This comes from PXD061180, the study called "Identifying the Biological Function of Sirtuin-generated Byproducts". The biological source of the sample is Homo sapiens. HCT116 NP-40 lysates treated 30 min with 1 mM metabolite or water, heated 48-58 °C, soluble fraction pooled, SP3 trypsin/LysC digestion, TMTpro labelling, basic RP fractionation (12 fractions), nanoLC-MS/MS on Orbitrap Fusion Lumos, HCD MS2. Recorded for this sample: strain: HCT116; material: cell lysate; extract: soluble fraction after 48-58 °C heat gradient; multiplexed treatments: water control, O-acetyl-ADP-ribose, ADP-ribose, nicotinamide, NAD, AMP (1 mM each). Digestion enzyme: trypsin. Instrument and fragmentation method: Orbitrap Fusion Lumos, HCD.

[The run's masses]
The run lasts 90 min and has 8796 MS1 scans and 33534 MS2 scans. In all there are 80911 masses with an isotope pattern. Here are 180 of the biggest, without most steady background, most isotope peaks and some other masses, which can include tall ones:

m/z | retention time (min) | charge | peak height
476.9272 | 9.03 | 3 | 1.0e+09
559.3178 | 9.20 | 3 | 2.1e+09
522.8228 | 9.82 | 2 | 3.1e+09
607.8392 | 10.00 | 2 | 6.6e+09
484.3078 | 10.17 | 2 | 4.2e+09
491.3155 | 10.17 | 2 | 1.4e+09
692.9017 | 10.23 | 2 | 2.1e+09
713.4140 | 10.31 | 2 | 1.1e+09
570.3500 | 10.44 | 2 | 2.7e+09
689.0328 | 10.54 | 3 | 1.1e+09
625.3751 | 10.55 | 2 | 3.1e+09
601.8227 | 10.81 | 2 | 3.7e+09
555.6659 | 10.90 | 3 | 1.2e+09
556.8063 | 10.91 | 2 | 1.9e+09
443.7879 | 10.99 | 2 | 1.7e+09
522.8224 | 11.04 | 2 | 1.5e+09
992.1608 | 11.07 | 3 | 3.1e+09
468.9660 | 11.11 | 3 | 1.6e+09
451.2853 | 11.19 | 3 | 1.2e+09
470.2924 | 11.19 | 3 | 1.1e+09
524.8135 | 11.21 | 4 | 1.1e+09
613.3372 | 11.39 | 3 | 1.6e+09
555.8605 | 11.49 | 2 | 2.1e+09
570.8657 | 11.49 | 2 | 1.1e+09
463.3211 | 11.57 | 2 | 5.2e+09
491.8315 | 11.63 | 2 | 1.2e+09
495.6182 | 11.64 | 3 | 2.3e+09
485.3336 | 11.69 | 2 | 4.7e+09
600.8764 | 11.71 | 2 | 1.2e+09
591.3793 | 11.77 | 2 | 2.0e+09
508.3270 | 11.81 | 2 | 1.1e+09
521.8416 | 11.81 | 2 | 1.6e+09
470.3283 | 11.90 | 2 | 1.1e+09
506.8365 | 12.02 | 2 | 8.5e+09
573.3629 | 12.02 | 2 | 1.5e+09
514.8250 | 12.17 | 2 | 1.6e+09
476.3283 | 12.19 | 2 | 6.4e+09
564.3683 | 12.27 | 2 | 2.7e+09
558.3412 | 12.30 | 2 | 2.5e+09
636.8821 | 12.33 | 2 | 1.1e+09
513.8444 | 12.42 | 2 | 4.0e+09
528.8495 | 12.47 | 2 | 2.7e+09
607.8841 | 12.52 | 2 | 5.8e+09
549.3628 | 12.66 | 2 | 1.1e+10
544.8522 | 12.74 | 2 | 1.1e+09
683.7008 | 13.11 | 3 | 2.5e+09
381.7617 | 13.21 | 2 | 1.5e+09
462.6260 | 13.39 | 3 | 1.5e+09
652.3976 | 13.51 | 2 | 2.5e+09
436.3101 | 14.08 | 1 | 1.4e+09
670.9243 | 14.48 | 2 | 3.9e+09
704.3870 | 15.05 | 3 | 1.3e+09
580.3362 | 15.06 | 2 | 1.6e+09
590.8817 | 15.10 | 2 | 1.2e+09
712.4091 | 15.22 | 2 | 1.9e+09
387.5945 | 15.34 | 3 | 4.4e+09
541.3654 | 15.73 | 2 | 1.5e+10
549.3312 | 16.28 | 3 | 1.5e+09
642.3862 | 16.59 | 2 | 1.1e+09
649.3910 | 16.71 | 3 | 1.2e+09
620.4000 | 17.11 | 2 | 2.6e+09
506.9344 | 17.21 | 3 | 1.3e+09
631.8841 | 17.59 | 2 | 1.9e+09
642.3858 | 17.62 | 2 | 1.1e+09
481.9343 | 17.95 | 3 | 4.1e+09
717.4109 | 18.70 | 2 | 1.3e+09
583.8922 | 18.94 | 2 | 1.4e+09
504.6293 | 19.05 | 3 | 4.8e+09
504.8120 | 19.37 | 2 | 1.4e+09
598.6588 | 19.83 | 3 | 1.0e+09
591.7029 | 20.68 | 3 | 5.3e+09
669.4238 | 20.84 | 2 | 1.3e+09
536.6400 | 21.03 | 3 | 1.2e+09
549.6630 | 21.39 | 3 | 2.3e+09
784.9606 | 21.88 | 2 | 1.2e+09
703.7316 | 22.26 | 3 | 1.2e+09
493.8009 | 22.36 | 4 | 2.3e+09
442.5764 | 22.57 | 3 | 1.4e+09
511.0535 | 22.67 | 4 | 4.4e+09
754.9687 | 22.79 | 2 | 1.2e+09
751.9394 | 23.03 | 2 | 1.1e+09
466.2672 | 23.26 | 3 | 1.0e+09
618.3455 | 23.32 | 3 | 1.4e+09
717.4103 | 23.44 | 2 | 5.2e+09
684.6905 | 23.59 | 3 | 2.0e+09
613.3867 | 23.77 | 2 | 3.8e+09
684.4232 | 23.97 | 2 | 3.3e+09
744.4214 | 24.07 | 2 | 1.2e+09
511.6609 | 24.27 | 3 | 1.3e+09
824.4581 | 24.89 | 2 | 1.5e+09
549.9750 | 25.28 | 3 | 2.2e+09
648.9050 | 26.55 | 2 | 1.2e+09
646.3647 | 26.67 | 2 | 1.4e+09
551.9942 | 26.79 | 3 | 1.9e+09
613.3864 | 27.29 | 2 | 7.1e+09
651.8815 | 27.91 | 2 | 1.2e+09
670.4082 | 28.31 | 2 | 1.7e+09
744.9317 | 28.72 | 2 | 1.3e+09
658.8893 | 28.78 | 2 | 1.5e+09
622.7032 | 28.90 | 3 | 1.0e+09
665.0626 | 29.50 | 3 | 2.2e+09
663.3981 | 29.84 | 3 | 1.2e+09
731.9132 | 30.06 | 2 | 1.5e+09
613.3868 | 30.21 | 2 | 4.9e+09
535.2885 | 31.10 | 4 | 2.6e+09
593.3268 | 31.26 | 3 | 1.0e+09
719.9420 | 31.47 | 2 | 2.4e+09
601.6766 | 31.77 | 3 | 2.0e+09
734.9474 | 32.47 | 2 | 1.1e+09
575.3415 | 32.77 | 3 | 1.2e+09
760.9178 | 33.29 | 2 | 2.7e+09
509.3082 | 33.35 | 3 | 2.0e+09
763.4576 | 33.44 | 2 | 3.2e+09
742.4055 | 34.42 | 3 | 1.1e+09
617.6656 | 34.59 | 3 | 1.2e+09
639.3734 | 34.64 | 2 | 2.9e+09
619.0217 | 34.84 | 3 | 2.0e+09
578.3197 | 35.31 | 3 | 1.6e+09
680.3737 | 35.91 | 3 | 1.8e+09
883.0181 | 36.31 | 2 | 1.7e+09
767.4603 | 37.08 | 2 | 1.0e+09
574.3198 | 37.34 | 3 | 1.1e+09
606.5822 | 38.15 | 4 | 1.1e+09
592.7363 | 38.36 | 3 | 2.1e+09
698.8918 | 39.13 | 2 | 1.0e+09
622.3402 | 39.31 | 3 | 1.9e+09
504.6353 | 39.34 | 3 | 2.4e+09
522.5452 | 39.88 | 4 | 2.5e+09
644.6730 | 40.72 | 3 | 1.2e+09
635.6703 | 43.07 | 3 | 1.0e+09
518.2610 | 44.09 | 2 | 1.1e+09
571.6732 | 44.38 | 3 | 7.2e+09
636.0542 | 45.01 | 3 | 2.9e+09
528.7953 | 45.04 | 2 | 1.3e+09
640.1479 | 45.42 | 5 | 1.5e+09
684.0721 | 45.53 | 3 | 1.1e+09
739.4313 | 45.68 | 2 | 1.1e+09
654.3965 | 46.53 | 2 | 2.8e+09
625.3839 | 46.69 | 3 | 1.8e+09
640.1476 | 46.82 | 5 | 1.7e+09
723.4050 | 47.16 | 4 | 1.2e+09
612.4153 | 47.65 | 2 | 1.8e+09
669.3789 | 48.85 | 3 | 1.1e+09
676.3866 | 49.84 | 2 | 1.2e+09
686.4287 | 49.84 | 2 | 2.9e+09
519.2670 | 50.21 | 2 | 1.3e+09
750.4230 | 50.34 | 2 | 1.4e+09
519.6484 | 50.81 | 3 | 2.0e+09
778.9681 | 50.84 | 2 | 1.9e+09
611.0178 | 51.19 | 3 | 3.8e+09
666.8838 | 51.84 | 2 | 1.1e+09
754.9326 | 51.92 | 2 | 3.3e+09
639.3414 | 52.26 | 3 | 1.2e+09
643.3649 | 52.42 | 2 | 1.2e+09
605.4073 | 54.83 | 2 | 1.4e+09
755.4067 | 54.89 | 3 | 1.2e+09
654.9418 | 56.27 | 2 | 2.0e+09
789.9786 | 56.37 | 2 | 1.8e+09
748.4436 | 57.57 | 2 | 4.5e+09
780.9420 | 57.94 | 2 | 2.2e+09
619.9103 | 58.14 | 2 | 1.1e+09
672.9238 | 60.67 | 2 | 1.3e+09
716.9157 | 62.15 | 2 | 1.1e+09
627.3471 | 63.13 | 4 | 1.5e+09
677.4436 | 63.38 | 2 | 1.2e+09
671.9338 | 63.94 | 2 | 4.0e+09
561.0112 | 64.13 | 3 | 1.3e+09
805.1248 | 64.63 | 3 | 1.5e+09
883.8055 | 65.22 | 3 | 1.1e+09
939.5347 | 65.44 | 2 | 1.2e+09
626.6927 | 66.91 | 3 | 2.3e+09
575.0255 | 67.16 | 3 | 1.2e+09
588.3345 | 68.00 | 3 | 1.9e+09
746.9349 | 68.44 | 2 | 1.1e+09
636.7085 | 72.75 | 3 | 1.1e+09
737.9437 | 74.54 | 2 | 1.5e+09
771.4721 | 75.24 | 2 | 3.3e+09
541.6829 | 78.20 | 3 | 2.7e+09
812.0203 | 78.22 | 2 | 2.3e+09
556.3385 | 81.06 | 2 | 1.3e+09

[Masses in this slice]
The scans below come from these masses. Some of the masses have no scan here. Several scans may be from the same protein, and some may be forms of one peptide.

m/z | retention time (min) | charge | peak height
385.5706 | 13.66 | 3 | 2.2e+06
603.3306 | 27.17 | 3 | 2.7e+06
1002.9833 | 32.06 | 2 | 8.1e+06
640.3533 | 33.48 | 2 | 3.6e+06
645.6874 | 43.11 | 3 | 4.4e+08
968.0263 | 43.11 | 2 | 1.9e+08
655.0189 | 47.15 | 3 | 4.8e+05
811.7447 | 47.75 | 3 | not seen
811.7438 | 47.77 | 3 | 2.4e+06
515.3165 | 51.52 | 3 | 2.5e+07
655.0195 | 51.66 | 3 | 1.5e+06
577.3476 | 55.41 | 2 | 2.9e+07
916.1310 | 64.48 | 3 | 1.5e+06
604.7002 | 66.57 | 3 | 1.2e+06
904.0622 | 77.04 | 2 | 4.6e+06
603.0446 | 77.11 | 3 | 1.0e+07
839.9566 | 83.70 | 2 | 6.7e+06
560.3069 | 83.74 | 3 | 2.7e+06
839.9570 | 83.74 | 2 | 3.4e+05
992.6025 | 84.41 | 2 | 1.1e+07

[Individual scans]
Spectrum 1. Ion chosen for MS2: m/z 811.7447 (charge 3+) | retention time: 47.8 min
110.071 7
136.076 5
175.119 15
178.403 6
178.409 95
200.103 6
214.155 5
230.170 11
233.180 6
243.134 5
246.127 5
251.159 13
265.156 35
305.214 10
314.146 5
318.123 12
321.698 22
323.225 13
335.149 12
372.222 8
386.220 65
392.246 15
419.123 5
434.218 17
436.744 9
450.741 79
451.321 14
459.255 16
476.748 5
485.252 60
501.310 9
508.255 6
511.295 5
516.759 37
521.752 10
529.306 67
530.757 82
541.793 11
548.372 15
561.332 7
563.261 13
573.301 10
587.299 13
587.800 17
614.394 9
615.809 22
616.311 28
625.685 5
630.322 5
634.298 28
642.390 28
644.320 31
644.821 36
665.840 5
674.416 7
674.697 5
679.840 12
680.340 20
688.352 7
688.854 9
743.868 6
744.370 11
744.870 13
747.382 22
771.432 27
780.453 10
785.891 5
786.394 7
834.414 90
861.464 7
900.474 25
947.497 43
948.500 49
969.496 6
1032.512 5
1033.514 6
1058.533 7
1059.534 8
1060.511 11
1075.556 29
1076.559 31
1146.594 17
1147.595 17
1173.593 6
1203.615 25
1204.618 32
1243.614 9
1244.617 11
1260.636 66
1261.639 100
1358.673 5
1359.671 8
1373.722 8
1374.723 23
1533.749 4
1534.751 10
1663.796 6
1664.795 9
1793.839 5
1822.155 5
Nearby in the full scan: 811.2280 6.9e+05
Peak annotations:
- 110.071: imm. H
- 175.119: y1
- 200.103: internal-AQ
- 243.134: internal-LE
- 265.156: b2++
- 305.214: tag ion
- 314.146: internal-GGAQ
- 318.123: y2-NH3
- 321.698: b3++
- 335.149: y2
- 386.220: b4++
- 392.246: b1
- 419.123: internal-EEC[Carbamidomethyl]
- 434.218: y3
- 450.741: b5++
- 501.310: a2
- 511.295: b2-H2O
- 521.752: b6-H2O++
- 529.306: b2
- 530.757: b6++
- 563.261: y4
- 587.299: b7++
- 587.800: b7++ 13C
- 614.394: a3
- 615.809: b8++
- 616.311: b8++ 13C
- 634.298: y5
- 642.390: b3
- 644.320: b9++
- 644.821: b9++ 13C
- 679.840: b10++
- 680.340: b10++ 13C
- 743.868: b11++
- 747.382: y6
- 771.432: b4
- 834.414: y7
- 900.474: b5
- 947.497: y8
- 948.500: y8 13C
- 1032.512: a6
- 1033.514: a6 13C
- 1058.533: y9-NH3
- 1059.534: y9-NH3 13C
- 1060.511: b6
- 1075.556: y9
- 1076.559: y9 13C
- 1146.594: y10
- 1147.595: y10 13C
- 1173.593: b7
- 1203.615: y11
- 1204.618: y11 13C
- 1243.614: y12-NH3
- 1244.617: y12-NH3 13C
- 1260.636: y12
- 1261.639: y12 13C
- 1358.673: b10
- 1359.671: b10 13C
- 1373.722: y13
- 1533.749: y14
Proposed peptides:
  [TMTpro]-SHLEEC[Carbamidomethyl]LGGAQISLAEVC[Carbamidomethyl]R	0.99

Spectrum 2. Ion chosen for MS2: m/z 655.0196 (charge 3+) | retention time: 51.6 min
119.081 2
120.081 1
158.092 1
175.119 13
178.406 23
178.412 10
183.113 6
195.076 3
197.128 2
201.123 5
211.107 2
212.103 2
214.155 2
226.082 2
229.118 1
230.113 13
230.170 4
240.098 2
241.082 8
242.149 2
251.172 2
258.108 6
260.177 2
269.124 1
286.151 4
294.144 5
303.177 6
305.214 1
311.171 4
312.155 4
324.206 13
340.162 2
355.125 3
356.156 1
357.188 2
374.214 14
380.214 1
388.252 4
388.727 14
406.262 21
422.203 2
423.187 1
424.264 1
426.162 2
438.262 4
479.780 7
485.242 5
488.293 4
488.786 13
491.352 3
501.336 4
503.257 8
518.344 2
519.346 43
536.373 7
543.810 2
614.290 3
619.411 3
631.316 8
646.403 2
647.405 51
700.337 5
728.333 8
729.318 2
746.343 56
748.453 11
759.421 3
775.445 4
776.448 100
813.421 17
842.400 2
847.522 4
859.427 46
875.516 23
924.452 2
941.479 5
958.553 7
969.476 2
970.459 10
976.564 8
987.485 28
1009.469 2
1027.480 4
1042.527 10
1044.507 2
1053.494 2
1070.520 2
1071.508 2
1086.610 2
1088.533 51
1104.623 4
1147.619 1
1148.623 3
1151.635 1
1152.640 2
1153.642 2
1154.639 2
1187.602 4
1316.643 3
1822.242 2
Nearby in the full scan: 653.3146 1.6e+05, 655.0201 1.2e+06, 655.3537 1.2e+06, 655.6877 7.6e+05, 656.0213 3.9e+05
Peak annotations:
- 158.092: y1-NH3
- 175.119: y1
- 183.113: internal-VT-H2O
- 201.123: internal-VT
- 211.107: internal-EV-H2O
- 212.103: internal-TQ-H2O
- 214.155: internal-LQ-CO
- 229.118: internal-EV
- 230.113: internal-TQ
- 240.098: internal-QE-H2O
- 242.149: internal-LQ
- 258.108: internal-QE
- 286.151: y2-NH3
- 303.177: y2
- 305.214: tag ion
- 357.188: y3-NH3
- 374.214: y3
- 406.262: b1
- 485.242: y4-H2O
- 491.352: a2
- 501.336: b2-H2O
- 503.257: y4
- 519.346: b2
- 614.290: y5-NH3
- 619.411: a3
- 631.316: y5
- 647.405: b3
- 728.333: y6-H2O
- 729.318: y6-NH3
- 746.343: y6
- 748.453: a4
- 759.421: b4-NH3
- 776.448: b4
- 842.400: y7-NH3
- 847.522: a5
- 859.427: y7
- 875.516: b5
- 958.553: b6-H2O
- 969.476: y8-H2O
- 970.459: y8-NH3
- 976.564: b6
- 987.485: y8
- 1070.520: y9-H2O
- 1071.508: y9-NH3
- 1086.610: b7-H2O
- 1088.533: y9
- 1104.623: b7
- 1187.602: y10
- 1316.643: y11
Proposed peptides:
  [TMTpro]-TLQEVTQLS[Formyl]QEAQR	0.90

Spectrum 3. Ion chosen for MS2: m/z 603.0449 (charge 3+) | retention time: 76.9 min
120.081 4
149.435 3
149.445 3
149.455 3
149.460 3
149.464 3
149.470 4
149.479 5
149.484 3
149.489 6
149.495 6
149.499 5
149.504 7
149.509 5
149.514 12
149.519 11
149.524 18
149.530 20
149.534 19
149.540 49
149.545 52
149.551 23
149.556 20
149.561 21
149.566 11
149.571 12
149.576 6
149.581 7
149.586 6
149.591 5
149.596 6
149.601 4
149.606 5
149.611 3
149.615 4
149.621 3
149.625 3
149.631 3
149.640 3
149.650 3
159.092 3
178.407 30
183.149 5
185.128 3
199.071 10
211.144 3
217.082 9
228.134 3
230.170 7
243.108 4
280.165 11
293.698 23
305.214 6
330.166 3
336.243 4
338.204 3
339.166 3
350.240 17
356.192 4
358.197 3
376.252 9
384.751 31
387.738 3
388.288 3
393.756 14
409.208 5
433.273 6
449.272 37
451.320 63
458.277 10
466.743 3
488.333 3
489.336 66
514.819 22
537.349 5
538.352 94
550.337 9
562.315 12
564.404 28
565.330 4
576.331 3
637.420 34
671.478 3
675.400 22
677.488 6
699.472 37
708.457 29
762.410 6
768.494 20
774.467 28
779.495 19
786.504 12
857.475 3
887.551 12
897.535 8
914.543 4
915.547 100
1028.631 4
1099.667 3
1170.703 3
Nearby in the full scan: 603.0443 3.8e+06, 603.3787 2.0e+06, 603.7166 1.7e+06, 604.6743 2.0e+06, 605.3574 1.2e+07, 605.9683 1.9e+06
Peak annotations:
- 305.214: tag ion
- 330.166: internal-ISE
- 376.252: b1
- 451.320: y1
- 489.336: b2
- 538.352: y2
- 637.420: y3
- 671.478: a4
- 699.472: b4
- 708.457: y4
- 768.494: b5-H2O
- 779.495: y5
- 786.504: b5
- 887.551: a6
- 897.535: b6-H2O
- 915.547: b6
- 1028.631: b7
- 1099.667: b8
- 1170.703: b9
Proposed peptides:
  [TMTpro]-ALPISEIAAVSK[TMTpro]	0.99

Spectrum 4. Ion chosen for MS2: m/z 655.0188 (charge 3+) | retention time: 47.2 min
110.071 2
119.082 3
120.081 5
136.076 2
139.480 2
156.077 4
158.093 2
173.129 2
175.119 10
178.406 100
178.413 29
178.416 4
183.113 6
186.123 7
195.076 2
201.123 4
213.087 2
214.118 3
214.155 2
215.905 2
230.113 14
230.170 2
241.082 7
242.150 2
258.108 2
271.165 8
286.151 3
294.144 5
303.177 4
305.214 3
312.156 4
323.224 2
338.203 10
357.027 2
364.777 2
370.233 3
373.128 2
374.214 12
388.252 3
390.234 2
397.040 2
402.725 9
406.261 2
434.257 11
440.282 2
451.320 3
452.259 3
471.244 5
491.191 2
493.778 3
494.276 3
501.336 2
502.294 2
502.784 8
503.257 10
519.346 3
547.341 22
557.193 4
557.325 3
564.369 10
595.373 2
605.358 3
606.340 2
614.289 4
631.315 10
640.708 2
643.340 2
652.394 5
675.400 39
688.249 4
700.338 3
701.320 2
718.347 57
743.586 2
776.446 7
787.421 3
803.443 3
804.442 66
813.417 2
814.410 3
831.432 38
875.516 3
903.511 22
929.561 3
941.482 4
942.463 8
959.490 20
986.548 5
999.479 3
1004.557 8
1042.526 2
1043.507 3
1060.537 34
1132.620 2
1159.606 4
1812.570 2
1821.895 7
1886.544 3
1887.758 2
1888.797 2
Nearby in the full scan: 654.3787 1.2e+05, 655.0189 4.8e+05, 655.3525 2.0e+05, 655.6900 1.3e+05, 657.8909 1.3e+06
Same precursor as scan 2, but 4 min earlier. A modification may sit on another residue here, which would move the fragments between the two sites. The peaks in common include scan 2's y1, y2, y3, y4 and y5.
Peak annotations:
- 158.093: y1-NH3
- 173.129: internal-VT-CO
- 175.119: y1
- 183.113: internal-VT-H2O
- 201.123: internal-VT
- 214.155: internal-LQ-CO
- 230.113: internal-TQ
- 242.150: internal-LQ
- 258.108: internal-QE
- 286.151: y2-NH3
- 303.177: y2
- 305.214: tag ion
- 374.214: y3
- 406.261: a1
- 434.257: b1
- 471.244: y8-H2O++
- 503.257: y4
- 519.346: a2
- 547.341: b2
- 614.289: y5-NH3
- 631.315: y5
- 675.400: b3
- 700.338: y6-H2O
- 701.320: y6-NH3
- 718.347: y6
- 776.446: a4
- 787.421: b4-NH3
- 804.442: b4
- 813.417: y7-H2O
- 814.410: y7-NH3
- 831.432: y7
- 875.516: a5
- 903.511: b5
- 941.482: y8-H2O
- 942.463: y8-NH3
- 959.490: y8
- 986.548: b6-H2O
- 1004.557: b6
- 1042.526: y9-H2O
- 1043.507: y9-NH3
- 1060.537: y9
- 1132.620: b7
- 1159.606: y10
Proposed peptides:
  [TMTpro]-T[Formyl]LQEVTQLSQEAQR	0.70
  something else	0.30

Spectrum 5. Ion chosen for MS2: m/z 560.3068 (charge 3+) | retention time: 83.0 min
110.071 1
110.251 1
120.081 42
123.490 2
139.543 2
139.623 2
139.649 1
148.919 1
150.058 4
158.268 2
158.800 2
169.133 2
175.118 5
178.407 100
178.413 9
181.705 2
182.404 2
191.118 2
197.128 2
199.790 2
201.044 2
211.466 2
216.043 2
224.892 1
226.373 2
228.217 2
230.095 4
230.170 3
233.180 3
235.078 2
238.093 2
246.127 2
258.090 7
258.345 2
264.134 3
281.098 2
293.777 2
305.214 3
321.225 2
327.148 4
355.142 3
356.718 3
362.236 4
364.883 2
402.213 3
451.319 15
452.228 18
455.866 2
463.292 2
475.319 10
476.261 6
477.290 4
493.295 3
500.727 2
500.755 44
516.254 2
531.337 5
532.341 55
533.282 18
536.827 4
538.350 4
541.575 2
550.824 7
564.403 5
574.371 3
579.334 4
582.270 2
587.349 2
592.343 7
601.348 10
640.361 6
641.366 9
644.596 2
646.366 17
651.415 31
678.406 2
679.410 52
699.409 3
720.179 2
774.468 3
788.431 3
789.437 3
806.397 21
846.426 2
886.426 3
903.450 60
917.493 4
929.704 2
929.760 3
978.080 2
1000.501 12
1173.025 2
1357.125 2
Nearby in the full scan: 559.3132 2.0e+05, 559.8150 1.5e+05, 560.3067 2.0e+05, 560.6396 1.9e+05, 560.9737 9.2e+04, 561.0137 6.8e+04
Peak annotations:
- 120.081: imm. F
- 175.118: y1
- 230.095: internal-PC[Carbamidomethyl]-CO
- 258.090: internal-PC[Carbamidomethyl]
- 305.214: tag ion
- 355.142: internal-PPC[Carbamidomethyl]
- 362.236: b1
- 402.213: y3-NH3
- 452.228: y8++
- 475.319: b2
- 476.261: y4
- 500.755: y9++
- 516.254: y5-NH3
- 532.341: b3
- 533.282: y5
- 582.270: internal-PPC[Carbamidomethyl]LGG
- 646.366: y6
- 651.415: a4
- 679.410: b4
- 806.397: y7
- 886.426: y8-NH3
- 903.450: y8
- 1000.501: y9
Proposed peptides:
  [TMTpro]-GLGFPPC[Carbamidomethyl]LGGPFR	0.99

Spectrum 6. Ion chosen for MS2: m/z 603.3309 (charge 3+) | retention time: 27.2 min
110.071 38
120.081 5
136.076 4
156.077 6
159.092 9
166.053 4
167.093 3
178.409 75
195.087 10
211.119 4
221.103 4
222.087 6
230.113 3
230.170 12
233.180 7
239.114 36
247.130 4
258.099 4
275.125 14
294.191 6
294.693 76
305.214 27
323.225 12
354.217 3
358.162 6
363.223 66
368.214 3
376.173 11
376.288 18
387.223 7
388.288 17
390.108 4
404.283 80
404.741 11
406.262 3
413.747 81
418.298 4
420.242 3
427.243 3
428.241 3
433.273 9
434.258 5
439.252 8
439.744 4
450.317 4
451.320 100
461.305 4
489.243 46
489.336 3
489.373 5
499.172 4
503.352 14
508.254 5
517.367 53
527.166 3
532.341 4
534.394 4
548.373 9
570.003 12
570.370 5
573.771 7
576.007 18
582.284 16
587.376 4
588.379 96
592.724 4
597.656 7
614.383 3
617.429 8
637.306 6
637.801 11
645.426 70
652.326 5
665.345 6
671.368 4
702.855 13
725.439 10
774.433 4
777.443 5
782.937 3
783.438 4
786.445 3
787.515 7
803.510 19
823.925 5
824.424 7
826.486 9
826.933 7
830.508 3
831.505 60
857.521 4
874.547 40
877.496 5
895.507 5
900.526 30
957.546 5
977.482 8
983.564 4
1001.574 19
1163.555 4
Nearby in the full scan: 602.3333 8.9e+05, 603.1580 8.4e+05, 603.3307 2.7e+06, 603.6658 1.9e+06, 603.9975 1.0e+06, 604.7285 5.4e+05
Peak annotations:
- 110.071: imm. H
- 159.092: imm. W
- 211.119: internal-TH-CO
- 221.103: internal-TH-H2O
- 239.114: internal-TH
- 247.130: internal-HH-CO
- 275.125: internal-HH
- 294.693: y2++
- 305.214: tag ion
- 358.162: internal-THH-H2O
- 363.223: y3++
- 376.173: internal-THH
- 376.288: a1
- 390.108: internal-C[Trioxidation]TH
- 404.283: b1
- 404.741: y4-H2O++
- 413.747: y4++
- 451.320: y1
- 489.243: y5++
- 489.373: a2
- 517.367: b2
- 527.166: internal-C[Trioxidation]THH
- 570.370: y2-H2O
- 573.771: y6-NH3++
- 582.284: y6++
- 588.379: y2
- 597.656: precursor-NH3+++
- 617.429: a3
- 637.306: y7-H2O++
- 637.801: y7-NH3++
- 645.426: b3
- 702.855: y8++
- 725.439: y3
- 803.510: a4
- 826.486: y4
- 831.505: b4
- 977.482: y5
- 1163.555: y6
Proposed peptides:
  [TMTpro]-VIQWC[Trioxidation]THHK[TMTpro]	0.90

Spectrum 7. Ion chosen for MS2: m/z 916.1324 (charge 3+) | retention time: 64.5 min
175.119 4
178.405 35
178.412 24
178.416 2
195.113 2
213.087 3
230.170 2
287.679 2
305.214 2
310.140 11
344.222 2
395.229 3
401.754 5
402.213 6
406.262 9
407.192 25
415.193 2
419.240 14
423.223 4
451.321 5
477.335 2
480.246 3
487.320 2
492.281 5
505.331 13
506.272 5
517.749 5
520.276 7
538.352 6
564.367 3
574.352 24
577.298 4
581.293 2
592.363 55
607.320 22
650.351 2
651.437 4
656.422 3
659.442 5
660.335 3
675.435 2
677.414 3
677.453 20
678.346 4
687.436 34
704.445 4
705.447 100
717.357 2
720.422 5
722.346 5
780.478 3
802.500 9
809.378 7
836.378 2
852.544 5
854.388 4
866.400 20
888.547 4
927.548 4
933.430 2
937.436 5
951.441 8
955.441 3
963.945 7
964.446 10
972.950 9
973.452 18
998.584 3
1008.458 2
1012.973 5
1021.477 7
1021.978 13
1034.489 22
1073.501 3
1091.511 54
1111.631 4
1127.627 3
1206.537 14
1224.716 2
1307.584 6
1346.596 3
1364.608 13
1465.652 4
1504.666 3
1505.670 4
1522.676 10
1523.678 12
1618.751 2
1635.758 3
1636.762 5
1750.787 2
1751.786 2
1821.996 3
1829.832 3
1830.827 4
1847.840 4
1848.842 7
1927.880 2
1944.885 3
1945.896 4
Peak annotations:
- 175.119: y1
- 195.113: internal-PP
- 213.087: internal-PD
- 305.214: tag ion
- 310.140: internal-PPD
- 395.229: internal-SLPP
- 402.213: y3-NH3
- 406.262: b1
- 407.192: internal-PPPD
- 419.240: y3
- 423.223: internal-PPDL
- 477.335: a2
- 480.246: internal-PPDLG
- 487.320: b2-H2O
- 505.331: b2
- 506.272: y4
- 517.749: y10++
- 520.276: internal-PPPDL
- 564.367: a3
- 574.352: b3-H2O
- 577.298: internal-PPPDLG
- 581.293: internal-PPDLGT
- 592.363: b3
- 607.320: y5
- 677.453: a4
- 687.436: b4-H2O
- 705.447: b4
- 722.346: y6
- 802.500: b5
- 809.378: y7
- 866.400: y8
- 937.436: y9
- 963.945: y20-H2O++
- 964.446: y20-NH3++
- 972.950: y20++
- 973.452: y20++ 13C
- 1021.477: y21++
- 1021.978: y21++ 13C
- 1034.489: y10
- 1073.501: y11-H2O
- 1091.511: y11
- 1111.631: b8
- 1206.537: y12
- 1224.716: b9
- 1307.584: y13
- 1346.596: y14-H2O
- 1364.608: y14
- 1465.652: y15
- 1504.666: y16-H2O
- 1505.670: y16-H2O 13C
- 1522.676: y16
- 1523.678: y16 13C
- 1635.758: y17
- 1636.762: y17 13C
- 1750.787: y18
- 1751.786: y18 13C
- 1829.832: y19-H2O
- 1830.827: y19-NH3
- 1847.840: y19
- 1848.842: y19 13C
- 1927.880: y20-NH3
- 1944.885: y20
- 1945.896: y20 13C
Proposed peptides:
  [TMTpro]-TVSLPPPDLGTGTDGPAGSDTSPFR	0.99

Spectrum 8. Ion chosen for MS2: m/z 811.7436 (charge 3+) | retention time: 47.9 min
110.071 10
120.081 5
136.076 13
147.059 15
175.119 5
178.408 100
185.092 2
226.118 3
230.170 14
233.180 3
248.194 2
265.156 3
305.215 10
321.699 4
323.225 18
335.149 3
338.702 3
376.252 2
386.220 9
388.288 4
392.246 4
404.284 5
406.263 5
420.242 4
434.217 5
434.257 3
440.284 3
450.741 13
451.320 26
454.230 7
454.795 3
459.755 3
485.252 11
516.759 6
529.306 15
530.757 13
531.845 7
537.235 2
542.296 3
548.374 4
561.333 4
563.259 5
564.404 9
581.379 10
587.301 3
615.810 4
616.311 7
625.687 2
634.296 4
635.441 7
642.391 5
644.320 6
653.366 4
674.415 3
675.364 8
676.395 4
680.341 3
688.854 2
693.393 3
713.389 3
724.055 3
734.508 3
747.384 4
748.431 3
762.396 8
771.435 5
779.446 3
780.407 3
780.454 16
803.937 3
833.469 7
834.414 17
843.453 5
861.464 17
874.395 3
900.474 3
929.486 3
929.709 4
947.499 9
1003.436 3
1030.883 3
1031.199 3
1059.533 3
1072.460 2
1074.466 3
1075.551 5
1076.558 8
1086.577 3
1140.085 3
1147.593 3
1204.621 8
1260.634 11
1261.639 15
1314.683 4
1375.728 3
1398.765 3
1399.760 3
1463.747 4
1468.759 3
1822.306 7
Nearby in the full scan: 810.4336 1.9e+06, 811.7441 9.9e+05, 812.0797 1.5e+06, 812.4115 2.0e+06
Same precursor as scan 1 and at about the same time. The peaks in common include that scan's y3, y4, y5, y6, y7, y8, y9 and y12.
Peak annotations:
- 110.071: imm. H
- 175.119: y1
- 265.156: b2++
- 305.215: tag ion
- 321.699: b3++
- 335.149: y2
- 386.220: b4++
- 392.246: b1
- 434.217: y3
- 450.741: b5++
- 529.306: b2
- 530.757: b6++
- 563.259: y4
- 587.301: b7++
- 615.810: b8++
- 634.296: y5
- 642.391: b3
- 644.320: b9++
- 747.384: y6
- 771.435: b4
- 834.414: y7
- 900.474: b5
- 929.486: y8-H2O
- 947.499: y8
- 1075.551: y9
- 1260.634: y12
- 1261.639: y12 13C
Proposed peptides:
  [TMTpro]-SHLEEC[Carbamidomethyl]LGGAQISLAEVC[Carbamidomethyl]R	0.99

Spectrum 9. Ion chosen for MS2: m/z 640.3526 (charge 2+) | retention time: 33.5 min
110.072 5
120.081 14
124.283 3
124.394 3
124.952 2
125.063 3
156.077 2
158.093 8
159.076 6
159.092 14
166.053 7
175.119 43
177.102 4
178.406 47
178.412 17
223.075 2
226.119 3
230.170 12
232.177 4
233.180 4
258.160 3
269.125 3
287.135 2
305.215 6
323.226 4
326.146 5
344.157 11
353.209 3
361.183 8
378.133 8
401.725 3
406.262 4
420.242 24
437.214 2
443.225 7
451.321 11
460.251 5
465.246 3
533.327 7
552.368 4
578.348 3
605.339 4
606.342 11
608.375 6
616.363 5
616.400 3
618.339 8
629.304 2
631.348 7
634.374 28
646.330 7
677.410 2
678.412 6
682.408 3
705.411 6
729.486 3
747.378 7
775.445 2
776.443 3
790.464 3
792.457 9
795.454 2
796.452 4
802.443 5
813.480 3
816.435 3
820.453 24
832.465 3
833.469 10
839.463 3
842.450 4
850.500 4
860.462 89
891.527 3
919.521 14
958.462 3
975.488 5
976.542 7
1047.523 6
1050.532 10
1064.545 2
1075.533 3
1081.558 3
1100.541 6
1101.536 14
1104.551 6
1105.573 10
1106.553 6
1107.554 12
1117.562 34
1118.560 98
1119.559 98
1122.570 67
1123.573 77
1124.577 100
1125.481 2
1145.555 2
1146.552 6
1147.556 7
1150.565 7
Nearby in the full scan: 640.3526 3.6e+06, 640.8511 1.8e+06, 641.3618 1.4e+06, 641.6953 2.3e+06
Peak annotations:
- 158.093: y1-NH3
- 159.092: imm. W
- 175.119: y1
- 287.135: y2-NH3
- 305.215: tag ion
- 344.157: y3-NH3
- 361.183: y3
- 420.242: b1
- 443.225: y4-NH3
- 460.251: y4
- 533.327: b2
- 616.363: b3-H2O
- 629.304: y5-NH3
- 631.348: precursor-H2O++
- 634.374: b3
- 646.330: y5
- 747.378: y6
- 792.457: a4
- 802.443: b4-H2O
- 820.453: b4
- 842.450: y7-H2O
- 860.462: y7
- 891.527: a5
- 919.521: b5
- 976.542: b6
Proposed peptides:
  [TMTpro]-DLTWVGER	0.99

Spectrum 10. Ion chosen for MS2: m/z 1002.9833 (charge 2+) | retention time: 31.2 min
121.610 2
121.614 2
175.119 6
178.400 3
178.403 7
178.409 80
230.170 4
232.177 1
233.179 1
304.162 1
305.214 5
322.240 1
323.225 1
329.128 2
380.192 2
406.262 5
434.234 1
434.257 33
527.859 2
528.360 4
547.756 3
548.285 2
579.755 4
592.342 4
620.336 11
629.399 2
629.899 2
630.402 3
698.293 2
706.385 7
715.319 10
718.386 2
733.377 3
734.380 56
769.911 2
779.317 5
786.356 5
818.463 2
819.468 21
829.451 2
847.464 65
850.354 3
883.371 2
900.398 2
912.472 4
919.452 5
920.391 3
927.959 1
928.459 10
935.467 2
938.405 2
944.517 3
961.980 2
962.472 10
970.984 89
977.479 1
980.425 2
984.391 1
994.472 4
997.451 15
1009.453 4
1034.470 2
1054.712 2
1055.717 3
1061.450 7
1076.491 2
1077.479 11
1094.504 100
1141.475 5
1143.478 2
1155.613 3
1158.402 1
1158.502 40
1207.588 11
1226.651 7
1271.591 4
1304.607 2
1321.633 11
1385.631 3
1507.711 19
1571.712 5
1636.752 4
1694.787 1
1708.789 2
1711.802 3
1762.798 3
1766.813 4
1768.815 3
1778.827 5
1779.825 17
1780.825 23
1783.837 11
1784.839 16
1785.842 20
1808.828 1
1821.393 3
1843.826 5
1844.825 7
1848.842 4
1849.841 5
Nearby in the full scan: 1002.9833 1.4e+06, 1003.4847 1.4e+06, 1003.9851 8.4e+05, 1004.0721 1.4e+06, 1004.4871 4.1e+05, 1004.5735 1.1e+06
Peak annotations:
- 175.119: y1
- 304.162: y2
- 305.214: tag ion
- 329.128: internal-PAC[Carbamidomethyl]
- 380.192: internal-PPNA
- 406.262: a1
- 434.257: b1
- 547.756: y10-CH4SO++
- 548.285: internal-PPNAPA
- 579.755: y10++
- 592.342: a2
- 620.336: b2
- 706.385: a3
- 715.319: y6-CH4SO
- 734.380: b3
- 779.317: y6
- 786.356: y13++
- 819.468: a4
- 829.451: b4-H2O
- 847.464: b4
- 850.354: y7
- 900.398: y8-CH4SO
- 944.517: b5
- 970.984: precursor-CH4SO++
- 994.472: precursor-NH3++
- 997.451: y9-CH4SO
- 1061.450: y9
- 1094.504: y10-CH4SO
- 1141.475: y10-NH3
- 1155.613: b7
- 1158.502: y10
- 1207.588: y11-CH4SO
- 1226.651: b8
- 1271.591: y11
- 1321.633: y12-CH4SO
- 1385.631: y12
- 1507.711: y13-CH4SO
- 1571.712: y13
Proposed peptides:
  [TMTpro]-EWNLPPNAPAC[Carbamidomethyl]M[Oxidation]ER	0.99

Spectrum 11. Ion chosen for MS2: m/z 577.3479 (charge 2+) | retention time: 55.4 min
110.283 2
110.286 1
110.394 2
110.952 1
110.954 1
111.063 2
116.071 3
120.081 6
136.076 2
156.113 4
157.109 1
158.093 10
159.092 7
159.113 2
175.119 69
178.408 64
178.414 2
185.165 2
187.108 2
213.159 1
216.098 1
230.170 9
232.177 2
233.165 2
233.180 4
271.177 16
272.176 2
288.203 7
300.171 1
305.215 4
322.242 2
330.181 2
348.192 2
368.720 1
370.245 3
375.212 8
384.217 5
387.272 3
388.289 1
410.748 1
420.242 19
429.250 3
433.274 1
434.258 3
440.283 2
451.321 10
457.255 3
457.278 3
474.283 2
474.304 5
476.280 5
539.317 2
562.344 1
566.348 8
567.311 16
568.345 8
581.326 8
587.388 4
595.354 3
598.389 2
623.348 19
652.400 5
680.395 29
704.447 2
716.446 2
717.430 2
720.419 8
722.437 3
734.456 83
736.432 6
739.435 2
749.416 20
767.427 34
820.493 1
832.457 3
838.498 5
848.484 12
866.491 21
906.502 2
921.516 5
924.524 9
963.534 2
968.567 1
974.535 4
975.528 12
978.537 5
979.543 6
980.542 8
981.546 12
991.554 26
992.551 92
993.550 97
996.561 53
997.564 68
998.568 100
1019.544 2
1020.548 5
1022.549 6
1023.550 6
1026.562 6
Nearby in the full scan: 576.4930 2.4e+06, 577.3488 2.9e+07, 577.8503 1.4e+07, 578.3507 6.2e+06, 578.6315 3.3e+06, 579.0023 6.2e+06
Peak annotations:
- 120.081: imm. F
- 157.109: y1-H2O
- 158.093: y1-NH3
- 175.119: y1
- 271.177: y2-NH3
- 288.203: y2
- 305.215: tag ion
- 330.181: internal-FIS-H2O
- 348.192: internal-FIS
- 370.245: y3-NH3
- 387.272: y3
- 420.242: b1
- 457.278: y4-NH3
- 474.304: y4
- 539.317: a2
- 567.311: b2
- 568.345: precursor-H2O++
- 587.388: y5
- 652.400: a3
- 680.395: b3
- 716.446: y6-H2O
- 717.430: y6-NH3
- 734.456: y6
- 739.435: a4
- 749.416: b4-H2O
- 767.427: b4
- 838.498: a5
- 848.484: b5-H2O
- 866.491: b5
Proposed peptides:
  [TMTpro]-DFISVLR	0.99

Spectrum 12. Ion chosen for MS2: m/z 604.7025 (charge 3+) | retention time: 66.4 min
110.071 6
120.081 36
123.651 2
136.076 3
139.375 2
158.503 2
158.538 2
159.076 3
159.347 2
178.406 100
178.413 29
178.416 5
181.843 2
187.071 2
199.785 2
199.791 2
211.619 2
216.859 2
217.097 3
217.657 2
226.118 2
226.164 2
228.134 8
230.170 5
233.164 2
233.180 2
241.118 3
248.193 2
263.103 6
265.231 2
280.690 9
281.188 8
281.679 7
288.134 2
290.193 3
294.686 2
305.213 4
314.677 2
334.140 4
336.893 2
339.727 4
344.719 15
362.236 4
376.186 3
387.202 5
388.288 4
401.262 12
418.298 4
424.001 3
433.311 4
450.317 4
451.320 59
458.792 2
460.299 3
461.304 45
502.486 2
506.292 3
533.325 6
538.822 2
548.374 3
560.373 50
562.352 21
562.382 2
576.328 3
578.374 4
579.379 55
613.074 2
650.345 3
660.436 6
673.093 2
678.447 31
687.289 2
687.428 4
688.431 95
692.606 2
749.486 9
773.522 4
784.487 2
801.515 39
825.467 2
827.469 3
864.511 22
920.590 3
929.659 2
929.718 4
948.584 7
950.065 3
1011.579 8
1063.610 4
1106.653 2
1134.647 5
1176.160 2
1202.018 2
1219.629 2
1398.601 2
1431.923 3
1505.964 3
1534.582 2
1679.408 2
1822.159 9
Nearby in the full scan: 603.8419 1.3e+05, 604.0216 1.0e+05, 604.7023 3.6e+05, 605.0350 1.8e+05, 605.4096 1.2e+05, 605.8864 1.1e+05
Peak annotations:
- 120.081: imm. F
- 159.076: internal-N[Deamidated]A-CO
- 187.071: internal-N[Deamidated]A
- 226.164: y1++
- 228.134: internal-VQ
- 263.103: internal-FN[Deamidated]
- 281.679: y2-NH3++
- 290.193: y2++
- 305.213: tag ion
- 334.140: internal-FN[Deamidated]A
- 339.727: y3++
- 362.236: b1
- 376.186: internal-LFN[Deamidated]
- 433.311: a2
- 451.320: y1
- 461.304: b2
- 506.292: y6++
- 560.373: b3
- 562.352: y2-NH3
- 579.379: y2
- 660.436: y3-H2O
- 678.447: y3
- 688.431: b4
- 749.486: y4
- 773.522: a5
- 784.487: b5-NH3
- 801.515: b5
- 864.511: y5
- 920.590: a6
- 948.584: b6
- 1011.579: y6
- 1063.610: b7
- 1106.653: a8
- 1134.647: b8
Proposed peptides:
  [TMTpro]-GVVQLFN[Deamidated]AVQK[TMTpro]	0.99

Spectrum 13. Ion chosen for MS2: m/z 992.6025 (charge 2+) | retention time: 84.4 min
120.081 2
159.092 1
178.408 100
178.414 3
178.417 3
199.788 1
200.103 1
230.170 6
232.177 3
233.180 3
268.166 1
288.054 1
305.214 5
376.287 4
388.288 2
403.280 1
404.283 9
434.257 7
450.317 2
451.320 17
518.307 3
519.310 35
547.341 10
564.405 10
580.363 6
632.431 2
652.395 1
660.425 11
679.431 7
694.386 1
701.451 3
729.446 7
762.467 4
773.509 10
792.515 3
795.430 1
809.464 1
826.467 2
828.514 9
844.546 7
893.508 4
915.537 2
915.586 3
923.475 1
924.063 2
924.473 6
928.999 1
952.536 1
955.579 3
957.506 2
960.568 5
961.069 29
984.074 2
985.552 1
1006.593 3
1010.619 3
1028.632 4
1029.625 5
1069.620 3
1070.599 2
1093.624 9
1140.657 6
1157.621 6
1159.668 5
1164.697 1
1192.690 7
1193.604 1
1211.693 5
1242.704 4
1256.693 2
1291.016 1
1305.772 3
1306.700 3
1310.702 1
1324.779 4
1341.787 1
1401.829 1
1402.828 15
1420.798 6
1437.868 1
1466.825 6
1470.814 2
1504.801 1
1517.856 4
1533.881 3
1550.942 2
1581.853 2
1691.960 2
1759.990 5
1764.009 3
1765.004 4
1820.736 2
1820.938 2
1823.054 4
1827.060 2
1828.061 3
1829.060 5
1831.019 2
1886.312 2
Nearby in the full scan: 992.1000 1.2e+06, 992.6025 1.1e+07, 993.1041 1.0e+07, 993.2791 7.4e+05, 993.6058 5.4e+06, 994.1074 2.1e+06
Peak annotations:
- 305.214: tag ion
- 434.257: b1
- 451.320: y1
- 547.341: b2
- 564.405: y2
- 632.431: a3
- 660.425: b3
- 679.431: y3
- 773.509: b4
- 792.515: y4
- 844.546: b5
- 915.586: b6
- 955.579: y5
- 1029.625: b7
- 1069.620: y6
- 1140.657: y7
- 1164.697: a8
- 1192.690: b8
- 1211.693: y8
- 1305.772: b9
- 1324.779: y9
- 1420.798: b10
- 1437.868: y10
- 1533.881: b11
- 1550.942: y11
Proposed peptides:
  [TMTpro]-ELILAANYLDIK[TMTpro]	0.99

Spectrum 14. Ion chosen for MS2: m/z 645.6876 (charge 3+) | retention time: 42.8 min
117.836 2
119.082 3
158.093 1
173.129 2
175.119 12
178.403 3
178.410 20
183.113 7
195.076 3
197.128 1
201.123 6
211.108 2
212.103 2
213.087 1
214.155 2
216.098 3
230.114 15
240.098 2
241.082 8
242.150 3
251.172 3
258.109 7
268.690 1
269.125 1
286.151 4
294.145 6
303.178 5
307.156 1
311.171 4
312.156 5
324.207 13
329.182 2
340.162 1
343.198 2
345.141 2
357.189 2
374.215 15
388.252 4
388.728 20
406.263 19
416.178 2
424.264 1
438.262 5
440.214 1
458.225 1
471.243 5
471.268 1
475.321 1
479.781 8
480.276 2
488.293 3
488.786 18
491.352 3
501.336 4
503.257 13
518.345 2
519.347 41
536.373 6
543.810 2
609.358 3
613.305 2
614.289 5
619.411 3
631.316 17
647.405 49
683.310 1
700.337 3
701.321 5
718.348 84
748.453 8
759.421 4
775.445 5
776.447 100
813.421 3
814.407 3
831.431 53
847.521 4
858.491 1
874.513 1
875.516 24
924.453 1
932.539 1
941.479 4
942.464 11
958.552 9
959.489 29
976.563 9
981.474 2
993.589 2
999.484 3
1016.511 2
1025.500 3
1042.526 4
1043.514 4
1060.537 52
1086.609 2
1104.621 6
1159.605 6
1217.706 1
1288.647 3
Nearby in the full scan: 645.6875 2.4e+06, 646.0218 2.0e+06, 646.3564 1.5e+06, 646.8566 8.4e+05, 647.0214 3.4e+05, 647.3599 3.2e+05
Compared with scan 2, this peptide measures about 28.00 Da lighter. Shared peaks include that scan's b5, b6, b7, y1, y2, y3, y4 and y5. Shifted by that mass: that scan's y6 to 718.348, y7 to 831.431, y8 to 959.489, y9 to 1060.537, y10 to 1159.605.
Peak annotations:
- 158.093: y1-NH3
- 173.129: internal-VT-CO
- 175.119: y1
- 183.113: internal-VT-H2O
- 201.123: internal-VT
- 212.103: internal-TQ-H2O
- 214.155: internal-LQ-CO
- 216.098: internal-SQ
- 230.114: internal-TQ
- 240.098: internal-QE-H2O
- 242.150: internal-LQ
- 258.109: internal-QE
- 286.151: y2-NH3
- 303.178: y2
- 307.156: y5-H2O++
- 311.171: internal-VTQ-H2O
- 329.182: internal-VTQ
- 343.198: internal-TQL
- 345.141: internal-SQE
- 357.189: y3-NH3
- 374.215: y3
- 406.263: b1
- 416.178: internal-SQEA
- 458.225: internal-QEVT
- 471.243: y8-H2O++
- 491.352: a2
- 501.336: b2-H2O
- 503.257: y4
- 519.347: b2
- 613.305: y5-H2O
- 614.289: y5-NH3
- 619.411: a3
- 631.316: y5
- 647.405: b3
- 700.337: y6-H2O
- 701.321: y6-NH3
- 718.348: y6
- 748.453: a4
- 759.421: b4-NH3
- 776.447: b4
- 813.421: y7-H2O
- 814.407: y7-NH3
- 831.431: y7
- 847.521: a5
- 858.491: b5-NH3
- 875.516: b5
- 941.479: y8-H2O
- 942.464: y8-NH3
- 958.552: b6-H2O
- 959.489: y8
- 976.563: b6
- 1042.526: y9-H2O
- 1043.514: y9-NH3
- 1060.537: y9
- 1086.609: b7-H2O
- 1104.621: b7
- 1159.605: y10
- 1217.706: b8
- 1288.647: y11
Proposed peptides:
  [TMTpro]-TLQEVTQLSQEAQR	0.99

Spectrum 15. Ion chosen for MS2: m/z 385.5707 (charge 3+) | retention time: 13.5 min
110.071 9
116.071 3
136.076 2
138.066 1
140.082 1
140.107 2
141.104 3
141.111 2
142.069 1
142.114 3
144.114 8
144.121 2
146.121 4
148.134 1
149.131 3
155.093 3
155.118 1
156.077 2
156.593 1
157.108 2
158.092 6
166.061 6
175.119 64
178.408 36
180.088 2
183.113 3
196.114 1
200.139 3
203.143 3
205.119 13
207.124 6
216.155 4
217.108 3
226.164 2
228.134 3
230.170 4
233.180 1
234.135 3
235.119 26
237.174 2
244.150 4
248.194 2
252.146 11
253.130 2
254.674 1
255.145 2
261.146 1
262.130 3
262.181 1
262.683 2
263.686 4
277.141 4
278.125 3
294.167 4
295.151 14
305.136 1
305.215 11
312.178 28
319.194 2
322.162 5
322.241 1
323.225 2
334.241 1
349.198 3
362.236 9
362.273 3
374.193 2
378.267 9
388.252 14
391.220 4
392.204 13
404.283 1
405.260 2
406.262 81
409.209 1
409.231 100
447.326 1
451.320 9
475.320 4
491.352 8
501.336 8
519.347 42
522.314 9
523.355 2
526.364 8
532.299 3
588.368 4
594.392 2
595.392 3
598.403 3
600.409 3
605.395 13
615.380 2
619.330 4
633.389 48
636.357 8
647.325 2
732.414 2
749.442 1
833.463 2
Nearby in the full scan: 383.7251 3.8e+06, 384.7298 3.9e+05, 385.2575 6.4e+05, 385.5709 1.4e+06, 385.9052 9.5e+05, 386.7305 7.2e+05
Peak annotations:
- 110.071: imm. H
- 156.593: y2++
- 157.108: y1-H2O
- 158.092: y1-NH3
- 175.119: y1
- 200.139: internal-LN-CO
- 205.119: y3++
- 207.124: internal-PH-CO
- 228.134: internal-LN
- 235.119: internal-PH
- 294.167: y2-H2O
- 295.151: y2-NH3
- 305.215: tag ion
- 312.178: y2
- 378.267: a1
- 391.220: y3-H2O
- 392.204: y3-NH3
- 406.262: b1
- 409.231: y3
- 491.352: a2
- 501.336: b2-H2O
- 519.347: b2
- 522.314: y4
- 605.395: a3
- 615.380: b3-H2O
- 619.330: y5-NH3
- 633.389: b3
- 636.357: y5
- 732.414: y6-NH3
- 749.442: y6
Proposed peptides:
  [TMTpro]-TLNLPHR	0.99

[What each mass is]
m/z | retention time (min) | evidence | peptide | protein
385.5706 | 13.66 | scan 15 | [TMTpro]-TLNLPHR | TRMT61A
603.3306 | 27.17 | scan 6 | [TMTpro]-VIQWC[Trioxidation]THHK[TMTpro] | SKP1
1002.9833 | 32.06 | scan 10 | [TMTpro]-EWNLPPNAPAC[Carbamidomethyl]M[Oxidation]ER | WDR77
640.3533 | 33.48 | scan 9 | [TMTpro]-DLTWVGER | WDR77
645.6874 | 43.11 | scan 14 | [TMTpro]-TLQEVTQLSQEAQR | HADHA
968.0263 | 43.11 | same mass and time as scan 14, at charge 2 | [TMTpro]-TLQEVTQLSQEAQR | HADHA
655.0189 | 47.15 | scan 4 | [TMTpro]-T[Formyl]LQEVTQLSQEAQR (uncertain) | HADHA, if the peptide is right
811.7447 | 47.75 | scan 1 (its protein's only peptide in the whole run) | [TMTpro]-SHLEEC[Carbamidomethyl]LGGAQISLAEVC[Carbamidomethyl]R | WWC1 (rests on one peptide)
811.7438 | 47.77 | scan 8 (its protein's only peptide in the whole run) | [TMTpro]-SHLEEC[Carbamidomethyl]LGGAQISLAEVC[Carbamidomethyl]R | WWC1 (rests on one peptide)
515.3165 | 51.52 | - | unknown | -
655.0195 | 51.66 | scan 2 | [TMTpro]-TLQEVTQLS[Formyl]QEAQR | HADHA
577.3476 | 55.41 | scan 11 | [TMTpro]-DFISVLR | RRP15
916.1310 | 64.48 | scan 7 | [TMTpro]-TVSLPPPDLGTGTDGPAGSDTSPFR | TRMT61A
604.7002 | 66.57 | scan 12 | [TMTpro]-GVVQLFN[Deamidated]AVQK[TMTpro] | RRP15
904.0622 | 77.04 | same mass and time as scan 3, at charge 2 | [TMTpro]-ALPISEIAAVSK[TMTpro] | HADHA
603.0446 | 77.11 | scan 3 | [TMTpro]-ALPISEIAAVSK[TMTpro] | HADHA
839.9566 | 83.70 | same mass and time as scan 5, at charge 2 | [TMTpro]-GLGFPPC[Carbamidomethyl]LGGPFR | HADHA
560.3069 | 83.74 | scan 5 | [TMTpro]-GLGFPPC[Carbamidomethyl]LGGPFR | HADHA
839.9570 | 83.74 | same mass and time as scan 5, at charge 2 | [TMTpro]-GLGFPPC[Carbamidomethyl]LGGPFR | HADHA
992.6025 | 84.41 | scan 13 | [TMTpro]-ELILAANYLDIK[TMTpro] | SKP1

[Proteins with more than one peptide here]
- Scans 2, 3, 5 and 14: 3 peptides of Trifunctional enzyme subunit alpha, mitochondrial (HADHA, P40939). These scans cover residues 112-125, 478-489 and 707-719 of its 763 residues. Scan 4 may belong here too.
- Scans 6 and 13: 2 peptides of S-phase kinase-associated protein 1 (SKP1, P63208). These scans cover residues 58-66 and 102-113 of its 163 residues.
- Scans 7 and 15: 2 peptides of tRNA (adenine(58)-N(1))-methyltransferase catalytic subunit TRMT61A (TRMT61A, Q96FX7). These scans cover residues 77-83 and 242-266 of its 289 residues.
- Scans 9 and 10: 2 peptides of Methylosome protein WDR77 (WDR77, Q9BQA1). These scans cover residues 16-29 and 85-92 of its 342 residues.
- Scans 11 and 12: 2 peptides of RRP15-like protein (RRP15, Q9Y3B9). These scans cover residues 169-179 and 209-215 of its 282 residues.